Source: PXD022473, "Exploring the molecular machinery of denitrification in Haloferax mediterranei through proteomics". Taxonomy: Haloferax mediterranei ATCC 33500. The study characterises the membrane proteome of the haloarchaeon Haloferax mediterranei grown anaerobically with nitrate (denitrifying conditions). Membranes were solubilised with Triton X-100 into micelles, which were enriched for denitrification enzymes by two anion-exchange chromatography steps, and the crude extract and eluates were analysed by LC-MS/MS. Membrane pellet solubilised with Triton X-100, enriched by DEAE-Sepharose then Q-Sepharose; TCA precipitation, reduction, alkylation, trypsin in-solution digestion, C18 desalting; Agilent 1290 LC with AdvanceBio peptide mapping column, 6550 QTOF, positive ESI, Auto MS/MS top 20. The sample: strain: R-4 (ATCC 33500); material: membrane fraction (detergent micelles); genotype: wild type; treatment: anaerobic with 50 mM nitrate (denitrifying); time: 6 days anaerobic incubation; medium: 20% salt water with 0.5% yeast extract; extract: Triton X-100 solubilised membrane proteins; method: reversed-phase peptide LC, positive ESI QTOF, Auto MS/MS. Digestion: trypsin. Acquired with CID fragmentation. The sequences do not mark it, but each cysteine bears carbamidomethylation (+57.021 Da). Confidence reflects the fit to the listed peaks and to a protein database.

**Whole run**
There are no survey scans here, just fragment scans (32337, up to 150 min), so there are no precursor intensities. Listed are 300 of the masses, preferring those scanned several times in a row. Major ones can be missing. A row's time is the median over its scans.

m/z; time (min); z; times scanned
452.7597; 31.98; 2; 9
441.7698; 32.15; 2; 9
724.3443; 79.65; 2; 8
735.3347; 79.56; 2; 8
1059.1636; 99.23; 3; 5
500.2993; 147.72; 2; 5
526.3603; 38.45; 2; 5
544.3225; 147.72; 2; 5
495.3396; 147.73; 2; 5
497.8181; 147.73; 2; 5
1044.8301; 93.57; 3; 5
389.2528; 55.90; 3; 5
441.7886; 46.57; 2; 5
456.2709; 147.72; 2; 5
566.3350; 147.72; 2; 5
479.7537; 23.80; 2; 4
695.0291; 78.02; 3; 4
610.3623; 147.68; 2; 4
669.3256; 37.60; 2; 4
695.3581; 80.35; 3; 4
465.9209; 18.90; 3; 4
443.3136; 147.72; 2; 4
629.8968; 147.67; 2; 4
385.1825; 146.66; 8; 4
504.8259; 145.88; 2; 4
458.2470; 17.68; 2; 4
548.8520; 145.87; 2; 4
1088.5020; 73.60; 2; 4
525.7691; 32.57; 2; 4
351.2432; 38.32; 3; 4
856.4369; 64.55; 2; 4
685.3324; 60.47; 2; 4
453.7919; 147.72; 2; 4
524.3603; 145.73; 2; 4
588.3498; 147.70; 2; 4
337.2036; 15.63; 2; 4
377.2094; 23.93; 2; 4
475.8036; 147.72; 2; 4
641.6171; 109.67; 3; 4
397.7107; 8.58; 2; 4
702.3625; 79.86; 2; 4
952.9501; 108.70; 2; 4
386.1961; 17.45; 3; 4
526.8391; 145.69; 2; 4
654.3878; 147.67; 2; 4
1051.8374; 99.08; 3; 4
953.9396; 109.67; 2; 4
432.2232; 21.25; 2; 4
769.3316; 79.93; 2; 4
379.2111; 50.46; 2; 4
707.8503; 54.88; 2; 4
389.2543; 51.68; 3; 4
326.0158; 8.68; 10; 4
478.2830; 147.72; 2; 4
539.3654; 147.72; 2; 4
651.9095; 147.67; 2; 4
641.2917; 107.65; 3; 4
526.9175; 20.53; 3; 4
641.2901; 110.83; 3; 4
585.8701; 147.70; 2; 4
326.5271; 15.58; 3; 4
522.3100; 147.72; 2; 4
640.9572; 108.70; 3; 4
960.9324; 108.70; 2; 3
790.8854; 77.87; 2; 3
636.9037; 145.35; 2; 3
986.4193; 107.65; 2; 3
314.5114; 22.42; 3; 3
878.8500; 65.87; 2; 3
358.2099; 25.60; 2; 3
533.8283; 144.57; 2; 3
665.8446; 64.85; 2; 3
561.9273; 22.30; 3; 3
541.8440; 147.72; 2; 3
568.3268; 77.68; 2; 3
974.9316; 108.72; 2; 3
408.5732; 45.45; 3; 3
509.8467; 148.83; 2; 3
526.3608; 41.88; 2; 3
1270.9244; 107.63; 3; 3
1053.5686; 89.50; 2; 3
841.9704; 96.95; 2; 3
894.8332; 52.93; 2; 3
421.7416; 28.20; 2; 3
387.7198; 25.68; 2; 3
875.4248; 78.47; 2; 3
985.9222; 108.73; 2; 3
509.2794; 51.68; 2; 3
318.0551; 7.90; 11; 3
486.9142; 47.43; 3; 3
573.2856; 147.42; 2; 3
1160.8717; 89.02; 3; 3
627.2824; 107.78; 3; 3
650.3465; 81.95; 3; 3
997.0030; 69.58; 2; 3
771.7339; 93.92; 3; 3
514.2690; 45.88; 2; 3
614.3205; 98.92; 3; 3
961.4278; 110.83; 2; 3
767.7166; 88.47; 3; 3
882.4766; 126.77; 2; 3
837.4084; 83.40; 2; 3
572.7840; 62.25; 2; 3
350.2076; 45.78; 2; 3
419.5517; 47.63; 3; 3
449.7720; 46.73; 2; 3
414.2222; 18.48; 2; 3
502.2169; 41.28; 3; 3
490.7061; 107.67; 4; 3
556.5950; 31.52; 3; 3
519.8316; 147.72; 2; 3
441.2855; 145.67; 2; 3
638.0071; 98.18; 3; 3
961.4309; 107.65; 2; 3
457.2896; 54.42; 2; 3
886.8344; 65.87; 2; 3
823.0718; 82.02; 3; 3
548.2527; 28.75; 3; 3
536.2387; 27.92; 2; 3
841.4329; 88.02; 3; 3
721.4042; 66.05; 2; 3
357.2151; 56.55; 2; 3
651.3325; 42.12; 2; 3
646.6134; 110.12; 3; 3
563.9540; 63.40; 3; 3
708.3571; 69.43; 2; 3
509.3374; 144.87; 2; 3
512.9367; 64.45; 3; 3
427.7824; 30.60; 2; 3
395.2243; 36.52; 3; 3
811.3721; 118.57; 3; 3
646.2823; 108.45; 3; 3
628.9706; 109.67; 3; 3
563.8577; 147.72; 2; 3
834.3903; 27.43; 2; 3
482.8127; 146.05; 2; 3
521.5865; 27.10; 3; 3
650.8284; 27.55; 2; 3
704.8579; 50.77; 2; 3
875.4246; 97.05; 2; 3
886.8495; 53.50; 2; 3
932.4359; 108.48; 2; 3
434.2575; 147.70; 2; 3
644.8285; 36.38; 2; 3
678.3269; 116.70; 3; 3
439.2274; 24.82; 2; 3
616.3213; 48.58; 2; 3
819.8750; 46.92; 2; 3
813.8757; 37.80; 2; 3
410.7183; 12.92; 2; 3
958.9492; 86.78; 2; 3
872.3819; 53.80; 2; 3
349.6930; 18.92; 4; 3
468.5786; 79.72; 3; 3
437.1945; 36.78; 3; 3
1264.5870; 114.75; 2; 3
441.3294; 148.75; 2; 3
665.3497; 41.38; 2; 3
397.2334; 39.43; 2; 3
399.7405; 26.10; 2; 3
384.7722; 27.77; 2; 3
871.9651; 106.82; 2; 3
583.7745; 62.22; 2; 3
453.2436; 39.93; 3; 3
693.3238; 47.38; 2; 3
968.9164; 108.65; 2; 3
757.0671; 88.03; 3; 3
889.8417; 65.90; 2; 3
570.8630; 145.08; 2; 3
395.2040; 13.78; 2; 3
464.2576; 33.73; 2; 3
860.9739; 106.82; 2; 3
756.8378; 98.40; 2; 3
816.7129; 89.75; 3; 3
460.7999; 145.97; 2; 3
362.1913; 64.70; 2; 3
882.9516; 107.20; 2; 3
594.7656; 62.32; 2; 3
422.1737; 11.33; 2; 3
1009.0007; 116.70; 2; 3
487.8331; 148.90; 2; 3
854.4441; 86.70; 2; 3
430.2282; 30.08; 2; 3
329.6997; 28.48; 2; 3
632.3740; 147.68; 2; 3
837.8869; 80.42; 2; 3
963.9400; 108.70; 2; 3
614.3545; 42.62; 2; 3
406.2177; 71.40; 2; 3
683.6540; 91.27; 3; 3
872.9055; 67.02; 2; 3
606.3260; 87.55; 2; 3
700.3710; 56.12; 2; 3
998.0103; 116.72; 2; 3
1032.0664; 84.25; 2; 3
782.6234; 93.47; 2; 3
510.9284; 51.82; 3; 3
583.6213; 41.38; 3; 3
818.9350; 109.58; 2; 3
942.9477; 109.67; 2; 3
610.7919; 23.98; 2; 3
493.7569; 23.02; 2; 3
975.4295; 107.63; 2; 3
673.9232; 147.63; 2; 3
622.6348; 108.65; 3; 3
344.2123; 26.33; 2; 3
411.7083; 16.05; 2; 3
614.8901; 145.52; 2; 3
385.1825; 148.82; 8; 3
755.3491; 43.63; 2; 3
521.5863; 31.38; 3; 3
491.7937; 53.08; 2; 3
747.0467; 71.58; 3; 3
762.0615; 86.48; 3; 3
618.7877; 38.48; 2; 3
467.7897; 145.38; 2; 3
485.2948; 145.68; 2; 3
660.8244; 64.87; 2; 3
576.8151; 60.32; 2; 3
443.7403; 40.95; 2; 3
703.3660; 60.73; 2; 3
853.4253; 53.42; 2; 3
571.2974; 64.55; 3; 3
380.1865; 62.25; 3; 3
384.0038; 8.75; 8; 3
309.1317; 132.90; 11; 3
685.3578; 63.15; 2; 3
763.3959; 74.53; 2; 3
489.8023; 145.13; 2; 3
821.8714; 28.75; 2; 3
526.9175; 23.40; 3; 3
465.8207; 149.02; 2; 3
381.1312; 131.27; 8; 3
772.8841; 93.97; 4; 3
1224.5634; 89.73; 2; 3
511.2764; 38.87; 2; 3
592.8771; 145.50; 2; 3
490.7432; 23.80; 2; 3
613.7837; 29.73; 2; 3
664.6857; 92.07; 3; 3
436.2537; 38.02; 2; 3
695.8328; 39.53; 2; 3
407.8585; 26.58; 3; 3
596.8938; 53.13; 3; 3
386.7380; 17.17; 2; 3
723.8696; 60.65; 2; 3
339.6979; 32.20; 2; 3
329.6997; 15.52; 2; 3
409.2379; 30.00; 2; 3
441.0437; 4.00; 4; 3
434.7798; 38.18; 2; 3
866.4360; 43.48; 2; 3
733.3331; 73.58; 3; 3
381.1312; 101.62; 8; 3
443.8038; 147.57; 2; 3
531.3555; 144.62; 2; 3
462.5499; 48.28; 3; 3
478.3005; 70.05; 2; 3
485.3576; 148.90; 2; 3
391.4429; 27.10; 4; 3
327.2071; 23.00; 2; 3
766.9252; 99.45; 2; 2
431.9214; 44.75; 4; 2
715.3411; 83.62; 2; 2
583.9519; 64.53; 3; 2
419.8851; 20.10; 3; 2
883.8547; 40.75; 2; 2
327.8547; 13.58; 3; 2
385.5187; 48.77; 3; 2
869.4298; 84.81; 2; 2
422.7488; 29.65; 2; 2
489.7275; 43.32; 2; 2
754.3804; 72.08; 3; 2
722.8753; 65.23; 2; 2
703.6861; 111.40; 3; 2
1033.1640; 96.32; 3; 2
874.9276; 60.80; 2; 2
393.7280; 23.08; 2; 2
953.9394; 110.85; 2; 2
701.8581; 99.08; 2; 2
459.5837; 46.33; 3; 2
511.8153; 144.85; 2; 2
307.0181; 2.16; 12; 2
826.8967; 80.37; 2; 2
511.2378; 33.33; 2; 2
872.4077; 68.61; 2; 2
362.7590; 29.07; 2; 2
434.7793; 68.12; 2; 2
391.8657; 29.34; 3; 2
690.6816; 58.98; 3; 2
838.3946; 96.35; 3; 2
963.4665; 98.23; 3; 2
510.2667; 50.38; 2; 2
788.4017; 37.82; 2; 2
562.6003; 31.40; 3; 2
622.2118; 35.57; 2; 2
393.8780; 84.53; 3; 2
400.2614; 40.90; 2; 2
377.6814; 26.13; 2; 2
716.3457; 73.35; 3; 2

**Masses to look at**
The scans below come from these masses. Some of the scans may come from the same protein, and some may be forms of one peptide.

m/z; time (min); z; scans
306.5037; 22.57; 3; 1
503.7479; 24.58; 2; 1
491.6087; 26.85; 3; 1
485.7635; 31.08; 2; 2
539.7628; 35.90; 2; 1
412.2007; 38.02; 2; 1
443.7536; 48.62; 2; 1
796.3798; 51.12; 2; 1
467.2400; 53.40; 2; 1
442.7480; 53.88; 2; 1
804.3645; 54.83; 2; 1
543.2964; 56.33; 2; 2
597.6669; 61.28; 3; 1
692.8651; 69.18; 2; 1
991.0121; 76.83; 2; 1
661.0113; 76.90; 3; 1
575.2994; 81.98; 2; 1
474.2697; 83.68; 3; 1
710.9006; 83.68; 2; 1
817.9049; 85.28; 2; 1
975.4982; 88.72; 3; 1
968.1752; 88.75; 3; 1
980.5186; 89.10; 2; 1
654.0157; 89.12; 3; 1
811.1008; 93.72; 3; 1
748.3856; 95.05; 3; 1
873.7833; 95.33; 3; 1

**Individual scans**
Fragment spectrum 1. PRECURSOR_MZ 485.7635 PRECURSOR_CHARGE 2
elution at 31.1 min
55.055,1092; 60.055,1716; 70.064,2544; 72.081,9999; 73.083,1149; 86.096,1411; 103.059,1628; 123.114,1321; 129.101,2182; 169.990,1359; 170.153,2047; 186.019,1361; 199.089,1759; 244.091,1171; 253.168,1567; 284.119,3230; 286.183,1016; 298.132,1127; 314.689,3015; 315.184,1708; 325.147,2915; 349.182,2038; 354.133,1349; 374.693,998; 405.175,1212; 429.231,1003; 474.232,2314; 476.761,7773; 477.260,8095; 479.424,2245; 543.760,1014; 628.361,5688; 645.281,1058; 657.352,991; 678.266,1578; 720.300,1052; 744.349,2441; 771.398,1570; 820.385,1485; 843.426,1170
Annotation: none
Leading candidate: none found

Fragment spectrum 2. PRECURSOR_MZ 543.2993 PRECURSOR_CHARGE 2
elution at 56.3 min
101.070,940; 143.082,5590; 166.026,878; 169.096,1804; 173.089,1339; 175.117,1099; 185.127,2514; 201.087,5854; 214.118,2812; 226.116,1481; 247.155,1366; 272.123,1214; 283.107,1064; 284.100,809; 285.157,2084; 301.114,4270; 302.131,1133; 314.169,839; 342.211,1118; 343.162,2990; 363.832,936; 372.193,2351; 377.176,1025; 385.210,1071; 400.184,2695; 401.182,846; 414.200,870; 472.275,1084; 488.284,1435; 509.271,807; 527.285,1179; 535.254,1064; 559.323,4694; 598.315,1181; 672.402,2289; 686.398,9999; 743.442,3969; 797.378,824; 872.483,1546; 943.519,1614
Annotation:
175.117  y1
488.284  y4
559.323  y5
672.402  y6
743.442  y7
872.483  y8
943.519  y9
143.082  b2
214.118  b3
343.162  b4
414.200  b5
527.285  b6
598.315  b7
342.211  y3-17
509.271  b6-18
185.127  int(AL)
201.087  int(AE)
272.123  int(AAE)
314.169  int(EAL)
385.210  int(AEAL)
Leading candidate: AAAEALAELAR, probability 99%

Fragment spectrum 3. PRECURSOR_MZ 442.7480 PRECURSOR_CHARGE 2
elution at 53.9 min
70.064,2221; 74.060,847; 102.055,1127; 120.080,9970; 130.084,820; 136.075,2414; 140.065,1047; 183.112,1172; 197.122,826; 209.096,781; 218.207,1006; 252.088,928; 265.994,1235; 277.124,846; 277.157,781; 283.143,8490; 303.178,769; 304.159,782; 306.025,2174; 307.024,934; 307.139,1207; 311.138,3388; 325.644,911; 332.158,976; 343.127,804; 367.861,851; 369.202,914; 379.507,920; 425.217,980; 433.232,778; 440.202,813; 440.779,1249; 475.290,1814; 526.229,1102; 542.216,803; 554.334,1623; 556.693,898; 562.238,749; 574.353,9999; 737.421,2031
Annotation:
475.290  y5
574.353  y6
737.421  y7
311.138  b2
130.084  y1-17
283.143  a2
120.080  imm(F)
136.075  imm(Y)
Leading candidate: FYVSLGAK, probability 90%

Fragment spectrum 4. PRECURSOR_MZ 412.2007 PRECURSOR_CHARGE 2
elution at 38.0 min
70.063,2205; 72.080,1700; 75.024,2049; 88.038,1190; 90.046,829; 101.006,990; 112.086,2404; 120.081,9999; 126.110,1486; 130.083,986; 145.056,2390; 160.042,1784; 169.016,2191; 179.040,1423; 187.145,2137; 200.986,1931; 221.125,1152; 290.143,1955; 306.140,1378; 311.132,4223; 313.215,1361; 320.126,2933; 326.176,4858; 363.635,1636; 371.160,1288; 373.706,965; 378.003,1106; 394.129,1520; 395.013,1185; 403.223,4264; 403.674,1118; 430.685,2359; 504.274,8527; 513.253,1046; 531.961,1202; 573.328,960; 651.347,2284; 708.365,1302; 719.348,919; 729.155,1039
Annotation:
290.143  y2
403.223  y3
504.274  y4
651.347  y5
326.176  y5^2
708.365  y6
320.126  b3
88.038  a1
112.086  imm(R-17)
120.081  imm(F)
Leading candidate: DGFTLDR, probability 99%

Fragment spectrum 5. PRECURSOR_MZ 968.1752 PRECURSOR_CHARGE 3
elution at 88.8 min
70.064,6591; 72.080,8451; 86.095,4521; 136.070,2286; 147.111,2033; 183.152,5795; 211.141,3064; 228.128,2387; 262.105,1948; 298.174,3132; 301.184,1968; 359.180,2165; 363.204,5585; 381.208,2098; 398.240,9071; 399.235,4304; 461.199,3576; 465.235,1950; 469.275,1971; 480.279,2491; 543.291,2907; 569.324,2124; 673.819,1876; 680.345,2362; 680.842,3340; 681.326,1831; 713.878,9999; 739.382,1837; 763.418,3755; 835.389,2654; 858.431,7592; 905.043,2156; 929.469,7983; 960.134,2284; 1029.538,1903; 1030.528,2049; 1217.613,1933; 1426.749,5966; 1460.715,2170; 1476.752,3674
Annotation:
147.111  y1
301.184  y3
398.240  y4
469.275  y5
858.431  y8
929.469  y9
465.235  y9^2
1426.749  y14
713.878  y14^2
763.418  y15^2
543.291  b5
1476.752  b14
381.208  y4-17
211.141  int(PL)
298.174  int(PLS)
461.199  int(APEY)
569.324  int(PLSTVA)
70.064  imm(P)
72.080  imm(V)
86.095  imm(L/I)
Leading candidate: IMLNAPNPDPNTVVPLSTVAPEYAPPGK, probability 90%

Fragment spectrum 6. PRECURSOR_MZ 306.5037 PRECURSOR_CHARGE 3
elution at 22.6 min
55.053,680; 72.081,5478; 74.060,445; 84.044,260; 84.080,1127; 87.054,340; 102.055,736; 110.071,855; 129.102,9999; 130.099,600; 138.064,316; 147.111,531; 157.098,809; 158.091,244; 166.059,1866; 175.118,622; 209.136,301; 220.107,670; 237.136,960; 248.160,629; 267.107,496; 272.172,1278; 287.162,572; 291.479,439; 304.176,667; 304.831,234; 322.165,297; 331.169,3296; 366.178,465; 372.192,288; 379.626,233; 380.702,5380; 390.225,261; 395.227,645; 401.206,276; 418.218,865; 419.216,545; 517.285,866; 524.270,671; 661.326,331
Annotation:
175.118  y1
272.172  y2
304.176  b2
418.218  b3
517.285  b4
372.192  b6^2
158.091  y1-17
390.225  a3
72.081  imm(V)
84.044  imm(E-18)
87.054  imm(N)
102.055  imm(E)
Leading candidate: RFNVEPR, probability 90%

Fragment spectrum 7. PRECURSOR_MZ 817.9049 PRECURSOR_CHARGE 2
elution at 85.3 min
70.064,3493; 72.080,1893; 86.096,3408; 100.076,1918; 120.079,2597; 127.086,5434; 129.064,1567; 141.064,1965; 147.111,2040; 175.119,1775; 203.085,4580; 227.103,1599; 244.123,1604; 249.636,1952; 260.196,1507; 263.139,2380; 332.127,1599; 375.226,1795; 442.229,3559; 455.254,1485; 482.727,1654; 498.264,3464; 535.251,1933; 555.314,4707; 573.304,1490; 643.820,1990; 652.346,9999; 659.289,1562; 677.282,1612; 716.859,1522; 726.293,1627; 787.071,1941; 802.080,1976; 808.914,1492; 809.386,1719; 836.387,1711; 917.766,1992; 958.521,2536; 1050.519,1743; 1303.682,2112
Annotation:
147.111  y1
260.196  y2
375.226  y3
958.521  y9
1303.682  y12
652.346  y12^2
716.859  y13^2
203.085  b2
332.127  b3
659.289  b6-18
808.914  prec-18^2
809.386  prec-17^2
227.103  int(EP)
573.304  int(PTFGGI)
70.064  imm(P)
86.096  imm(L/I)
120.079  imm(F)
Leading candidate: AMEPTFGGINLEDIK, probability 90%

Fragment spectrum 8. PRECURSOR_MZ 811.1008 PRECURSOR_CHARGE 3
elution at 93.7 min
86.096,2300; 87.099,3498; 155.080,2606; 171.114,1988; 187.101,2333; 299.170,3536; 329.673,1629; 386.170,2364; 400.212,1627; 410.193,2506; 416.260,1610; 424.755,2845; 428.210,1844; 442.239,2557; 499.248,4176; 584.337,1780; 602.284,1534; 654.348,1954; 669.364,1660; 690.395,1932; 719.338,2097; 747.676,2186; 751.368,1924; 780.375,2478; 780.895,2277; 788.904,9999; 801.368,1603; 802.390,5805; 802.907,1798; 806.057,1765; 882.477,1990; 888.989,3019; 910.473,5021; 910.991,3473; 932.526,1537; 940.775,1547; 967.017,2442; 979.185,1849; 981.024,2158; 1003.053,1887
Annotation: none
Leading candidate: no confident match

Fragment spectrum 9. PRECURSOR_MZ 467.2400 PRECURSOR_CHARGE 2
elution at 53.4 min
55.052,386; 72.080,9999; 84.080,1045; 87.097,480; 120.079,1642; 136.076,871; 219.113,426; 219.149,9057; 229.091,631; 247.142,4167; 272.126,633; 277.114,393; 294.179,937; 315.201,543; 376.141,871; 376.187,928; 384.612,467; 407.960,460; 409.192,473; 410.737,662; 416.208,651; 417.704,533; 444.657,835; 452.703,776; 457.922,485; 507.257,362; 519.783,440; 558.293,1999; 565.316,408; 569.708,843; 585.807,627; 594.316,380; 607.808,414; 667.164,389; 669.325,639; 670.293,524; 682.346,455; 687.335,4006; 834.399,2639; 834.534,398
Annotation:
294.179  y2
558.293  y4
687.335  y5
834.399  y6
417.704  y6^2
247.142  b2
376.187  b3
669.325  y5-18
409.192  y6-17^2
219.149  a2
72.080  imm(V)
84.080  imm(K-17)
120.079  imm(F)
136.076  imm(Y)
Leading candidate: VFEYTFK, probability 95%

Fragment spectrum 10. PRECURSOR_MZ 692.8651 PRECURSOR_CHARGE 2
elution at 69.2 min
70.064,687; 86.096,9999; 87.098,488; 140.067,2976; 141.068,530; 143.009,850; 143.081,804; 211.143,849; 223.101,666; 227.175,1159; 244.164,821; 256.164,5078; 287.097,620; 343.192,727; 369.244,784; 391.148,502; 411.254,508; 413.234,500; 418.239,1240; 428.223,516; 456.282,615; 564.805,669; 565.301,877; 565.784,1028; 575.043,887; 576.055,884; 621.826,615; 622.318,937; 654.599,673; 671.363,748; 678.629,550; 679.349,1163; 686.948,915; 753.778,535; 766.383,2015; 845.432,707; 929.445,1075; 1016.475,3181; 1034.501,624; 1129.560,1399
Annotation:
418.239  y4
565.301  y5
679.349  y6
766.383  y7
929.445  y8
1016.475  y9
1129.560  y10
621.826  y11^2
143.081  b2
256.164  b3
369.244  b4
456.282  b5
227.175  int(LL)
86.096  imm(L/I)
87.098  imm(L/I) M+1
Leading candidate: AALLSYSNFGSVR, probability 99%

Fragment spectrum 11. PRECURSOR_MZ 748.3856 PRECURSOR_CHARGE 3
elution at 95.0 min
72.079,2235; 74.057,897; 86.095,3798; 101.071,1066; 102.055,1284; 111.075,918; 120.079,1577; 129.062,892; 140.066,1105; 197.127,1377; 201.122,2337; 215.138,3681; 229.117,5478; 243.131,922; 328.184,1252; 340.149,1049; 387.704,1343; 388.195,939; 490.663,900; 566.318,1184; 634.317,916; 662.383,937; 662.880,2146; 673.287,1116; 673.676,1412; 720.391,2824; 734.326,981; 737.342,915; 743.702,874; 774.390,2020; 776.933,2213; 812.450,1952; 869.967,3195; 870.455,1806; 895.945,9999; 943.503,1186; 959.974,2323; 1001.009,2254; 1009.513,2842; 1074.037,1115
Annotation:
774.390  y7
387.704  y7^2
662.880  y12^2
720.391  y13^2
776.933  y14^2
812.450  y15^2
869.967  y16^2
943.503  y17^2
1001.009  y18^2
243.131  b2
340.149  b3-18
673.287  b6-18
634.317  b11-18^2
102.055  a1
215.138  a2
201.122  int(LD-28)
229.117  int(LD)
86.095  imm(L/I)
120.079  imm(F)
Leading candidate: ELDFDALDLRPLAPGATICR, probability 90%

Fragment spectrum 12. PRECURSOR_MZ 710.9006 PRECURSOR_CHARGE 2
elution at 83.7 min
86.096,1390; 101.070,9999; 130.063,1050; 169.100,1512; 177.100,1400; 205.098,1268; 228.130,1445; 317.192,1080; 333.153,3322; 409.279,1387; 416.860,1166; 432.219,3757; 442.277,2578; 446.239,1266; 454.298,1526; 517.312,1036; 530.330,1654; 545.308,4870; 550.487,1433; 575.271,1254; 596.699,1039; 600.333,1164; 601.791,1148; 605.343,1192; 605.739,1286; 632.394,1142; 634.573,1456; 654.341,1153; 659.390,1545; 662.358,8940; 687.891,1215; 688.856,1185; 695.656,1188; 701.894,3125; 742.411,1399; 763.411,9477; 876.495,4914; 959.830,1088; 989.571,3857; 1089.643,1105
Annotation:
442.277  y4
605.343  y5
662.358  y6
763.411  y7
876.495  y8
989.571  y9
205.098  b2
333.153  b3
432.219  b4
545.308  b5
600.333  y11-17^2
742.411  b7-17
177.100  a2
517.312  a5
701.894  prec-18^2
86.096  imm(L/I)
101.070  imm(Q)
Leading candidate: GFQVLLTGYPAVR, probability 99%

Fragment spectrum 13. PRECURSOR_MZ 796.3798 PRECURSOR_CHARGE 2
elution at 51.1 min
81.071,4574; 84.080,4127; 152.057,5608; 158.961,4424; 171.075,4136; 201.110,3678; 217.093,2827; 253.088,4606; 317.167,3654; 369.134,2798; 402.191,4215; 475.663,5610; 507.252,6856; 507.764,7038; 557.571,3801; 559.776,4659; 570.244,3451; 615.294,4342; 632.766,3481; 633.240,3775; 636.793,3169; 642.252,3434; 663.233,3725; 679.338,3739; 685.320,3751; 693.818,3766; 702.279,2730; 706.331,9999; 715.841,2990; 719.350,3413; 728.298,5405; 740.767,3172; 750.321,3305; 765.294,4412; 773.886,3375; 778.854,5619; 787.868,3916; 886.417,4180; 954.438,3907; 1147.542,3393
Annotation: none
Leading candidate: no reliable match

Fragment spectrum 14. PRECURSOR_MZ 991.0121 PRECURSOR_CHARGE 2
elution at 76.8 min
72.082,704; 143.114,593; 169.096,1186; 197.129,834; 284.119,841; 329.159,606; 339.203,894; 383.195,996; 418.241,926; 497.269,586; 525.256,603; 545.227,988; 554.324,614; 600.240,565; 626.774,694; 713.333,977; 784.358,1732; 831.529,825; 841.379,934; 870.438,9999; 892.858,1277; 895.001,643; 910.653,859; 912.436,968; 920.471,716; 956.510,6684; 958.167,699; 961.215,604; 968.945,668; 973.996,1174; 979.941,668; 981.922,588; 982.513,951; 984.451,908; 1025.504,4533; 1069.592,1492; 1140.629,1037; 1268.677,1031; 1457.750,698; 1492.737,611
Annotation:
418.241  y4
956.510  y9
1069.592  y10
1140.629  y11
1268.677  y12
870.438  y17^2
339.203  b4
525.256  b6
713.333  b8
841.379  b9
912.436  b10
1025.504  b11
1492.737  b15
497.269  a6
982.513  prec-17^2
169.096  int(PA)
197.129  int(VP)
600.240  int(PADGMQ)
72.082  imm(V)
Leading candidate: AAVPADGMQAIPEQLAATAR, probability 90%

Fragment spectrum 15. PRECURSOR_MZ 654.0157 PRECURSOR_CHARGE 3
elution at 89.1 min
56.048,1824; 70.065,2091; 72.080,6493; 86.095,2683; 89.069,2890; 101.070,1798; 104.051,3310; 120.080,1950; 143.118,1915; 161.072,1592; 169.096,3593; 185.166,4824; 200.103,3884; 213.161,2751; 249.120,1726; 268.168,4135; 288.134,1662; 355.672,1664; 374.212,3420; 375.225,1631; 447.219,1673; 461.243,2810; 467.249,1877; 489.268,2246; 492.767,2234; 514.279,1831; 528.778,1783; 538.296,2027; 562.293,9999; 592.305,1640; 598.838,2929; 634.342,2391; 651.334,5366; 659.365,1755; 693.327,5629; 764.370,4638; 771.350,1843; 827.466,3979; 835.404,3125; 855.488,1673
Annotation:
374.212  y4
461.243  y5
562.293  y6
693.327  y7
764.370  y8
835.404  y9
651.334  y14^2
213.161  b2
489.268  b4
659.365  b6
827.466  b8
185.166  a2
169.096  int(AP)
200.103  int(AQ)
447.219  int(FEVA)
538.296  int(PAVAQA)
70.065  imm(P)
72.080  imm(V)
86.095  imm(L/I)
101.070  imm(Q)
104.051  imm(M)
120.080  imm(F)
Leading candidate: VLFEVAPAVAQAAMTSGAAR, probability 99%

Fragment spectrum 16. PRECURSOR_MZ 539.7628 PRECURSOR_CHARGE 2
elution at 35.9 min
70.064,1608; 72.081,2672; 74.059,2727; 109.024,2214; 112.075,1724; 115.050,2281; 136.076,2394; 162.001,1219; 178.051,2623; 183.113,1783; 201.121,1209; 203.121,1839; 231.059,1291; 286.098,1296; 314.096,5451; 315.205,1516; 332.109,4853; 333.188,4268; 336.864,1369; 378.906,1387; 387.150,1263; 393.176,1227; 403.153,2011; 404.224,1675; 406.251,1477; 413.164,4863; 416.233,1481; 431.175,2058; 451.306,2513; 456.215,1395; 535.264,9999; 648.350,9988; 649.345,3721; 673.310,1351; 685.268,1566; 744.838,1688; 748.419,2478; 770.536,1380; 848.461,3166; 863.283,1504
Annotation:
333.188  y3
404.224  y4
535.264  y5
648.350  y6
848.461  y8
231.059  b2
332.109  b3
431.175  b4
314.096  b3-18
413.164  b4-18
183.113  int(TV-18)
201.121  int(TV)
72.081  imm(V)
74.059  imm(T)
Leading candidate: DDTVIMATGR, probability 99%

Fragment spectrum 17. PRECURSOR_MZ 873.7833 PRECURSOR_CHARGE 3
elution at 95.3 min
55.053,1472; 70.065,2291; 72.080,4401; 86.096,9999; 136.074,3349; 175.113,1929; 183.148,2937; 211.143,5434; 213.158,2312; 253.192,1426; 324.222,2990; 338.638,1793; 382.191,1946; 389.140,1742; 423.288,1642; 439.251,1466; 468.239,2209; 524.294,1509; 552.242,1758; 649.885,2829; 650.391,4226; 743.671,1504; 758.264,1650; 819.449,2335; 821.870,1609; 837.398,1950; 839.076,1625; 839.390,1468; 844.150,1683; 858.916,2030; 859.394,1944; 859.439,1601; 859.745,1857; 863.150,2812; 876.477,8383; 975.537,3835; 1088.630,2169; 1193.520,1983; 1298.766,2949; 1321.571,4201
Annotation:
819.449  y7
876.477  y8
975.537  y9
1088.630  y10
1298.766  y12
649.885  y12^2
1321.571  b12
183.148  int(PI-28)
211.143  int(PI)
213.158  int(LV)
70.065  imm(P)
72.080  imm(V)
86.096  imm(L/I)
136.074  imm(Y)
650.391  y12^2 M+1
Leading candidate: AAYQMQEEGIAEPILVGDTTTILR, probability 60%; or something else, probability 40%

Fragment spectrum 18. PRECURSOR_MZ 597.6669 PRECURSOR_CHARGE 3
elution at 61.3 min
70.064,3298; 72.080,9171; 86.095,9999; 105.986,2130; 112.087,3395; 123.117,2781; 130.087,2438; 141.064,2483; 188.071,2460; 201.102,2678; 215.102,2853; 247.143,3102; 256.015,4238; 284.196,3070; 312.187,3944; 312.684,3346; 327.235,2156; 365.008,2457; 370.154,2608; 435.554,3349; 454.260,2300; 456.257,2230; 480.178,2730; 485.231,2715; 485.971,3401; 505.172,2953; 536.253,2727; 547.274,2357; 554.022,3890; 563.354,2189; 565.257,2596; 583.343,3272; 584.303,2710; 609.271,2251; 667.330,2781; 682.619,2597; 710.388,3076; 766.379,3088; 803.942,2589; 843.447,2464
Annotation:
312.187  y5^2
710.388  y6
803.942  y16^2
284.196  int(GLL)
70.064  imm(P)
72.080  imm(V)
86.095  imm(L/I)
112.087  imm(R-17)
Leading candidate: LANNAGSGLLVASPITHR, probability 60%; or something else, probability 40%

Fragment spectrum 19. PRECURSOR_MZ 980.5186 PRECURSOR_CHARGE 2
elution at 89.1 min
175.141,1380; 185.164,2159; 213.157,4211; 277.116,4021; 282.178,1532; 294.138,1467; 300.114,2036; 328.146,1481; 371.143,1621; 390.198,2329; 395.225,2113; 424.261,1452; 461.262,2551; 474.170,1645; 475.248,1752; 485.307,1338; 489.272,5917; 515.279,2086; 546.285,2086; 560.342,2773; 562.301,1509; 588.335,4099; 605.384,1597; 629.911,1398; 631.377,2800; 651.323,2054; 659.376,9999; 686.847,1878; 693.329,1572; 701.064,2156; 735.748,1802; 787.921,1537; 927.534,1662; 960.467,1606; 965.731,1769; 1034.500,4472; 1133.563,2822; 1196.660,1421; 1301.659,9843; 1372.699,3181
Same neutral mass as scan 15, in a different charge state and at about the same time. Shared peaks include that scan's b2, b4, b6, y6, y7 and y14^2.
Annotation:
562.301  y6
693.329  y7
1034.500  y11
1133.563  y12
1301.659  y14
651.323  y14^2
1372.699  y15
686.847  y15^2
213.157  b2
489.272  b4
588.335  b5
659.376  b6
1196.660  b12
185.164  a2
560.342  a5
631.377  a6
277.116  int(FE)
390.198  int(LFE)
Leading candidate: VLFEVAPAVAQAAMTSGAAR, probability 90%

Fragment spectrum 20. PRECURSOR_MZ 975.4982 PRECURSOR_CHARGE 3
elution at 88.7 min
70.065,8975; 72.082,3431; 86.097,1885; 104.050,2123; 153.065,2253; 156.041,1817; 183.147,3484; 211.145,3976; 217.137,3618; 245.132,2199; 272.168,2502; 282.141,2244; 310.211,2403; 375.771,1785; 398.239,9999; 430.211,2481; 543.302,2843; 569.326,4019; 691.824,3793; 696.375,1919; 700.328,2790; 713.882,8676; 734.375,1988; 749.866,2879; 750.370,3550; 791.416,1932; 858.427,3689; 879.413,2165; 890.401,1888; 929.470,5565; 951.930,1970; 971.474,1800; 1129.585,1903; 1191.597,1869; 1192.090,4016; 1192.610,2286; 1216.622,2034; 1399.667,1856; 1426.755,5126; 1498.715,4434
Annotation:
398.239  y4
858.427  y8
929.470  y9
1129.585  y11
1216.622  y12
1426.755  y14
713.882  y14^2
1191.597  y23^2
245.132  b2
543.302  b5
1399.667  b13
1498.715  b14
217.137  a2
183.147  int(PL-28)
211.145  int(PL)
310.211  int(VPL)
430.211  int(MLNA)
569.326  int(PLSTVA)
70.065  imm(P)
72.082  imm(V)
86.097  imm(L/I)
104.050  imm(M)
1192.090  y23^2 M+1
Leading candidate: IMLNAPNPDPNTVVPLSTVAPEYAPPGK with a sodium ion in place of a proton (+21.982 Da); the site is not settled, probability 40%; or something else, probability 60%

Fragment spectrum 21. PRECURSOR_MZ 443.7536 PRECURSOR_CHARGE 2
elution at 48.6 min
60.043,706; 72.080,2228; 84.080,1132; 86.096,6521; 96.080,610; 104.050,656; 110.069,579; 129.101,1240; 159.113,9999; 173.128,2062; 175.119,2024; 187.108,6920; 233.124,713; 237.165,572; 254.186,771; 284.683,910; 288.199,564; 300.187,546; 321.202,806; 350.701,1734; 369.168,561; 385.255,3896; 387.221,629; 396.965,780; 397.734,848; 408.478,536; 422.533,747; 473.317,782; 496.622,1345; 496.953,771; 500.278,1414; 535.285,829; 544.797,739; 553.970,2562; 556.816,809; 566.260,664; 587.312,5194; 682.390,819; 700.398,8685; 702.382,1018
Annotation:
175.119  y1
288.199  y2
385.255  y3
500.278  y4
587.312  y5
700.398  y6
350.701  y6^2
187.108  b2
300.187  b3
387.221  b4
682.390  y6-18
159.113  a2
72.080  imm(V)
86.096  imm(L/I)
Leading candidate: SVLSDPLR, probability 99%

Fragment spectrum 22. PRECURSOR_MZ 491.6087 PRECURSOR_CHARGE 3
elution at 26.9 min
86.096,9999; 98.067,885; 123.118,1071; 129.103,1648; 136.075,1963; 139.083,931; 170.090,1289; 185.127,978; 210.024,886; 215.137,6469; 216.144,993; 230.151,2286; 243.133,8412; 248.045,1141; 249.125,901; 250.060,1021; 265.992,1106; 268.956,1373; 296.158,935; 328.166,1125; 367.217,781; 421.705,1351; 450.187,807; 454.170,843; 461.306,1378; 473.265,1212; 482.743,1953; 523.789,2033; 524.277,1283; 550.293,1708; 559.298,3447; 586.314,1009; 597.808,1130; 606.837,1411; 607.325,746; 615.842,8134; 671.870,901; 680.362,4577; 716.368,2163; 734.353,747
Annotation:
716.368  y6
473.265  y8^2
523.789  y9^2
559.298  y10^2
615.842  y11^2
680.362  y12^2
243.133  b2
550.293  y10-18^2
606.837  y11-18^2
607.325  y11-17^2
215.137  a2
185.127  int(IA)
230.151  int(TK)
86.096  imm(L/I)
Leading candidate: IEIATTKPTNTQR, probability 99%

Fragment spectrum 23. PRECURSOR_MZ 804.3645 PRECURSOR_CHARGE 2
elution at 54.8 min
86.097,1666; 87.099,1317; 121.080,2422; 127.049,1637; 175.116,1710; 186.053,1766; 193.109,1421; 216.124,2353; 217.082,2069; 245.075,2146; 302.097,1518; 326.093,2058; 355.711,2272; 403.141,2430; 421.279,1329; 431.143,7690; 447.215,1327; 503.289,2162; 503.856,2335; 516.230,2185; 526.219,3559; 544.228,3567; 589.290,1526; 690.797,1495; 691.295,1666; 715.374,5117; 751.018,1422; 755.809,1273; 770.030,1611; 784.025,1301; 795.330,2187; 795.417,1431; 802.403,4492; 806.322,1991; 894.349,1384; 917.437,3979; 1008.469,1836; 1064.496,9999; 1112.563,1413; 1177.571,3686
Annotation:
175.116  y1
503.289  y4
715.374  y6
802.403  y7
917.437  y8
1064.496  y9
1177.571  y10
589.290  y10^2
245.075  b2
302.097  b3
431.143  b4
544.228  b5
691.295  b6
806.322  b7
526.219  b5-18
217.082  a2
516.230  a5
86.097  imm(L/I)
Leading candidate: DEGEIFDSPDQSIR, probability 99%

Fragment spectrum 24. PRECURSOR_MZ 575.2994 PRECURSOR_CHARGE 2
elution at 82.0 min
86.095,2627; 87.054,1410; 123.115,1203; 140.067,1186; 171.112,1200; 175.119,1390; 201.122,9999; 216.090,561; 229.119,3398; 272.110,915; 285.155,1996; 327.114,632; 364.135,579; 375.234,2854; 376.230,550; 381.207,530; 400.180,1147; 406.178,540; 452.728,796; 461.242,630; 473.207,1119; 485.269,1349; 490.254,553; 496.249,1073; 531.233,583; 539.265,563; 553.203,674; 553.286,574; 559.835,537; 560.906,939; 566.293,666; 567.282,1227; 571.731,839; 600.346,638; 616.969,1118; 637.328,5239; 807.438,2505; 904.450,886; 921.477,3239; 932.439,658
Annotation:
175.119  y1
375.234  y3
637.328  y5
807.438  y7
921.477  y8
461.242  y8^2
229.119  b2
400.180  b4
904.450  y8-17
452.728  y8-17^2
201.122  a2
566.293  prec-18^2
171.112  int(GL)
285.155  int(ING)
86.095  imm(L/I)
Leading candidate: DINGLFDSLR, probability 99%

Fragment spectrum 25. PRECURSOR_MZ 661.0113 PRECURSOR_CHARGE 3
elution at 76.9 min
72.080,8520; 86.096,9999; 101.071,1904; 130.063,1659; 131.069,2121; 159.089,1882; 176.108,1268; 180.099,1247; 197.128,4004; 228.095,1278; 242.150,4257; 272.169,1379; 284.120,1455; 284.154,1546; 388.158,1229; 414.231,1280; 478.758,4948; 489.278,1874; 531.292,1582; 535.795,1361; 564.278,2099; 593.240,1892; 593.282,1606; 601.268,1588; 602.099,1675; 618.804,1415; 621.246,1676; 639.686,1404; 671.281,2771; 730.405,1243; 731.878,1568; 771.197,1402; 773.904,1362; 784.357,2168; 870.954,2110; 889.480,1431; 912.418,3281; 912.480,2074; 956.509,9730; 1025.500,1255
The same neutral mass as scan 14, in a different charge state and at about the same time. The peaks in common include that scan's b10, b11 and y9.
Annotation:
489.278  y5
956.509  y9
478.758  y9^2
242.150  b3
912.418  b10
1025.500  b11
564.278  b7-18
197.128  int(VP)
284.120  int(PAD)
72.080  imm(V)
86.096  imm(L/I)
101.071  imm(Q)
Leading candidate: AAVPADGMQAIPEQLAATAR, probability 60%; or something else, probability 40%

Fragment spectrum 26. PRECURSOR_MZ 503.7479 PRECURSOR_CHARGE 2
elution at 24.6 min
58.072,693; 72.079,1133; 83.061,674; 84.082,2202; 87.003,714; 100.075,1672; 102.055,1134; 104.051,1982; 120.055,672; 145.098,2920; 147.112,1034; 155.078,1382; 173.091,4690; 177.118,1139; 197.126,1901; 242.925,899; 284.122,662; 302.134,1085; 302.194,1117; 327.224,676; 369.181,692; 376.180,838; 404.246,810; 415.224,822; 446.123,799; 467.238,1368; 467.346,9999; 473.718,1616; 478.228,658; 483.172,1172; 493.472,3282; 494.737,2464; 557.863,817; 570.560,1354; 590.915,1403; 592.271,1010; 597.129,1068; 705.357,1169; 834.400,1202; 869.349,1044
Annotation:
147.112  y1
478.228  y4
592.271  y5
705.357  y6
834.400  y7
173.091  b2
302.134  b3
415.224  b4
284.122  b3-18
145.098  a2
494.737  prec-18^2
102.055  imm(E)
104.051  imm(M)
Leading candidate: ATEINEAMK, probability 99%

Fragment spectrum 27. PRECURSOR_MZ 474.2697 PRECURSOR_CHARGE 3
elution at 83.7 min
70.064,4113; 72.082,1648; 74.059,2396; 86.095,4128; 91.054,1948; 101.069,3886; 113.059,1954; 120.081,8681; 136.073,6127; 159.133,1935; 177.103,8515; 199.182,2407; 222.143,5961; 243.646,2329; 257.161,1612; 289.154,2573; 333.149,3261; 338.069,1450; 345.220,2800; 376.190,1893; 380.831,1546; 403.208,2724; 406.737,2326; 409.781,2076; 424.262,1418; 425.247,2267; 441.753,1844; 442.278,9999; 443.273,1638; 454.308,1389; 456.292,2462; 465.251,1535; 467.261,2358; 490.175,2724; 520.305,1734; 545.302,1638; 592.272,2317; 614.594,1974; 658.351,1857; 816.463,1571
Same neutral mass as scan 12, in a different charge state and at about the same time. Shared peaks include scan 12's b3, b5 and y4.
Annotation:
345.220  y3
442.278  y4
333.149  b3
545.302  b5
816.463  b8
257.161  y2-17
424.262  y4-18
425.247  y4-17
177.103  a2
70.064  imm(P)
72.082  imm(V)
74.059  imm(T)
86.095  imm(L/I)
101.069  imm(Q)
120.081  imm(F)
136.073  imm(Y)
Leading candidate: GFQVLLTGYPAVR, probability 90%

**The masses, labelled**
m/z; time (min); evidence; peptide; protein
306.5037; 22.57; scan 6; RFNVEPR; mdh
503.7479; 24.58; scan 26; ATEINEAMK; mdh
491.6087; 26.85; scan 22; IEIATTKPTNTQR; mdh
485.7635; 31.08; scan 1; not assigned; -
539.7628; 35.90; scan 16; DDTVIMATGR; mdh
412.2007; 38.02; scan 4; DGFTLDR; crtI
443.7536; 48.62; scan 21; SVLSDPLR; crtI
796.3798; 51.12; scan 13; not assigned; -
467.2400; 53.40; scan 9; VFEYTFK; crtI
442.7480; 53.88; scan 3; FYVSLGAK; mdh
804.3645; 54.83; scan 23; DEGEIFDSPDQSIR; crtI
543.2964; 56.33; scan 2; AAAEALAELAR; mdh
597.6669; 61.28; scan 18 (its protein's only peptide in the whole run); LANNAGSGLLVASPITHR (uncertain); Right-handed parallel beta-helix repeat-containing protein (I3RBH7), if the peptide is right (rests on one peptide)
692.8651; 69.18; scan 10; AALLSYSNFGSVR; mdh
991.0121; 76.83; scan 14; AAVPADGMQAIPEQLAATAR; crtI
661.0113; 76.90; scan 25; AAVPADGMQAIPEQLAATAR (uncertain); crtI, if the peptide is right
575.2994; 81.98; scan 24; DINGLFDSLR; crtI
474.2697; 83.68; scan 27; GFQVLLTGYPAVR; crtI
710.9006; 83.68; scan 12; GFQVLLTGYPAVR; crtI
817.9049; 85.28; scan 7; AMEPTFGGINLEDIK; mdh
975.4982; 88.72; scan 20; IMLNAPNPDPNTVVPLSTVAPEYAPPGK with a sodium ion in place of a proton (+21.982 Da); the site is not settled (only a guess); crtI, if the peptide is right
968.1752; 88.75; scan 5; IMLNAPNPDPNTVVPLSTVAPEYAPPGK; crtI
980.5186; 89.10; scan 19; VLFEVAPAVAQAAMTSGAAR; mdh
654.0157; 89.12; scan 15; VLFEVAPAVAQAAMTSGAAR; mdh
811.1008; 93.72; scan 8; not assigned; -
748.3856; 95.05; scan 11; ELDFDALDLRPLAPGATICR; crtI
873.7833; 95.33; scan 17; AAYQMQEEGIAEPILVGDTTTILR (uncertain); mdh, if the peptide is right

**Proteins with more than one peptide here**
- Scans 2, 3, 6, 7, 10, 15, 16, 19, 22 and 26: 9 peptides of Bifunctional malic enzyme oxidoreductase/phosphotransacetylase (mdh, I3R7B9). These scans cover residues 19-31, 123-137, 203-210, 302-311, 336-344, 346-356, 388-407 and 616-635 of its 751 residues. Scan 17 may belong here too.
- Scans 4, 5, 9, 11, 12, 14, 21, 23, 24 and 27: 9 peptides of FAD-dependent oxidoreductase (crtI, I3R2P9). These scans cover residues 48-67, 69-88, 93-110, 133-146, 182-188, 195-214 and 294-321 of its 426 residues. Scans 20 and 25 may belong here too.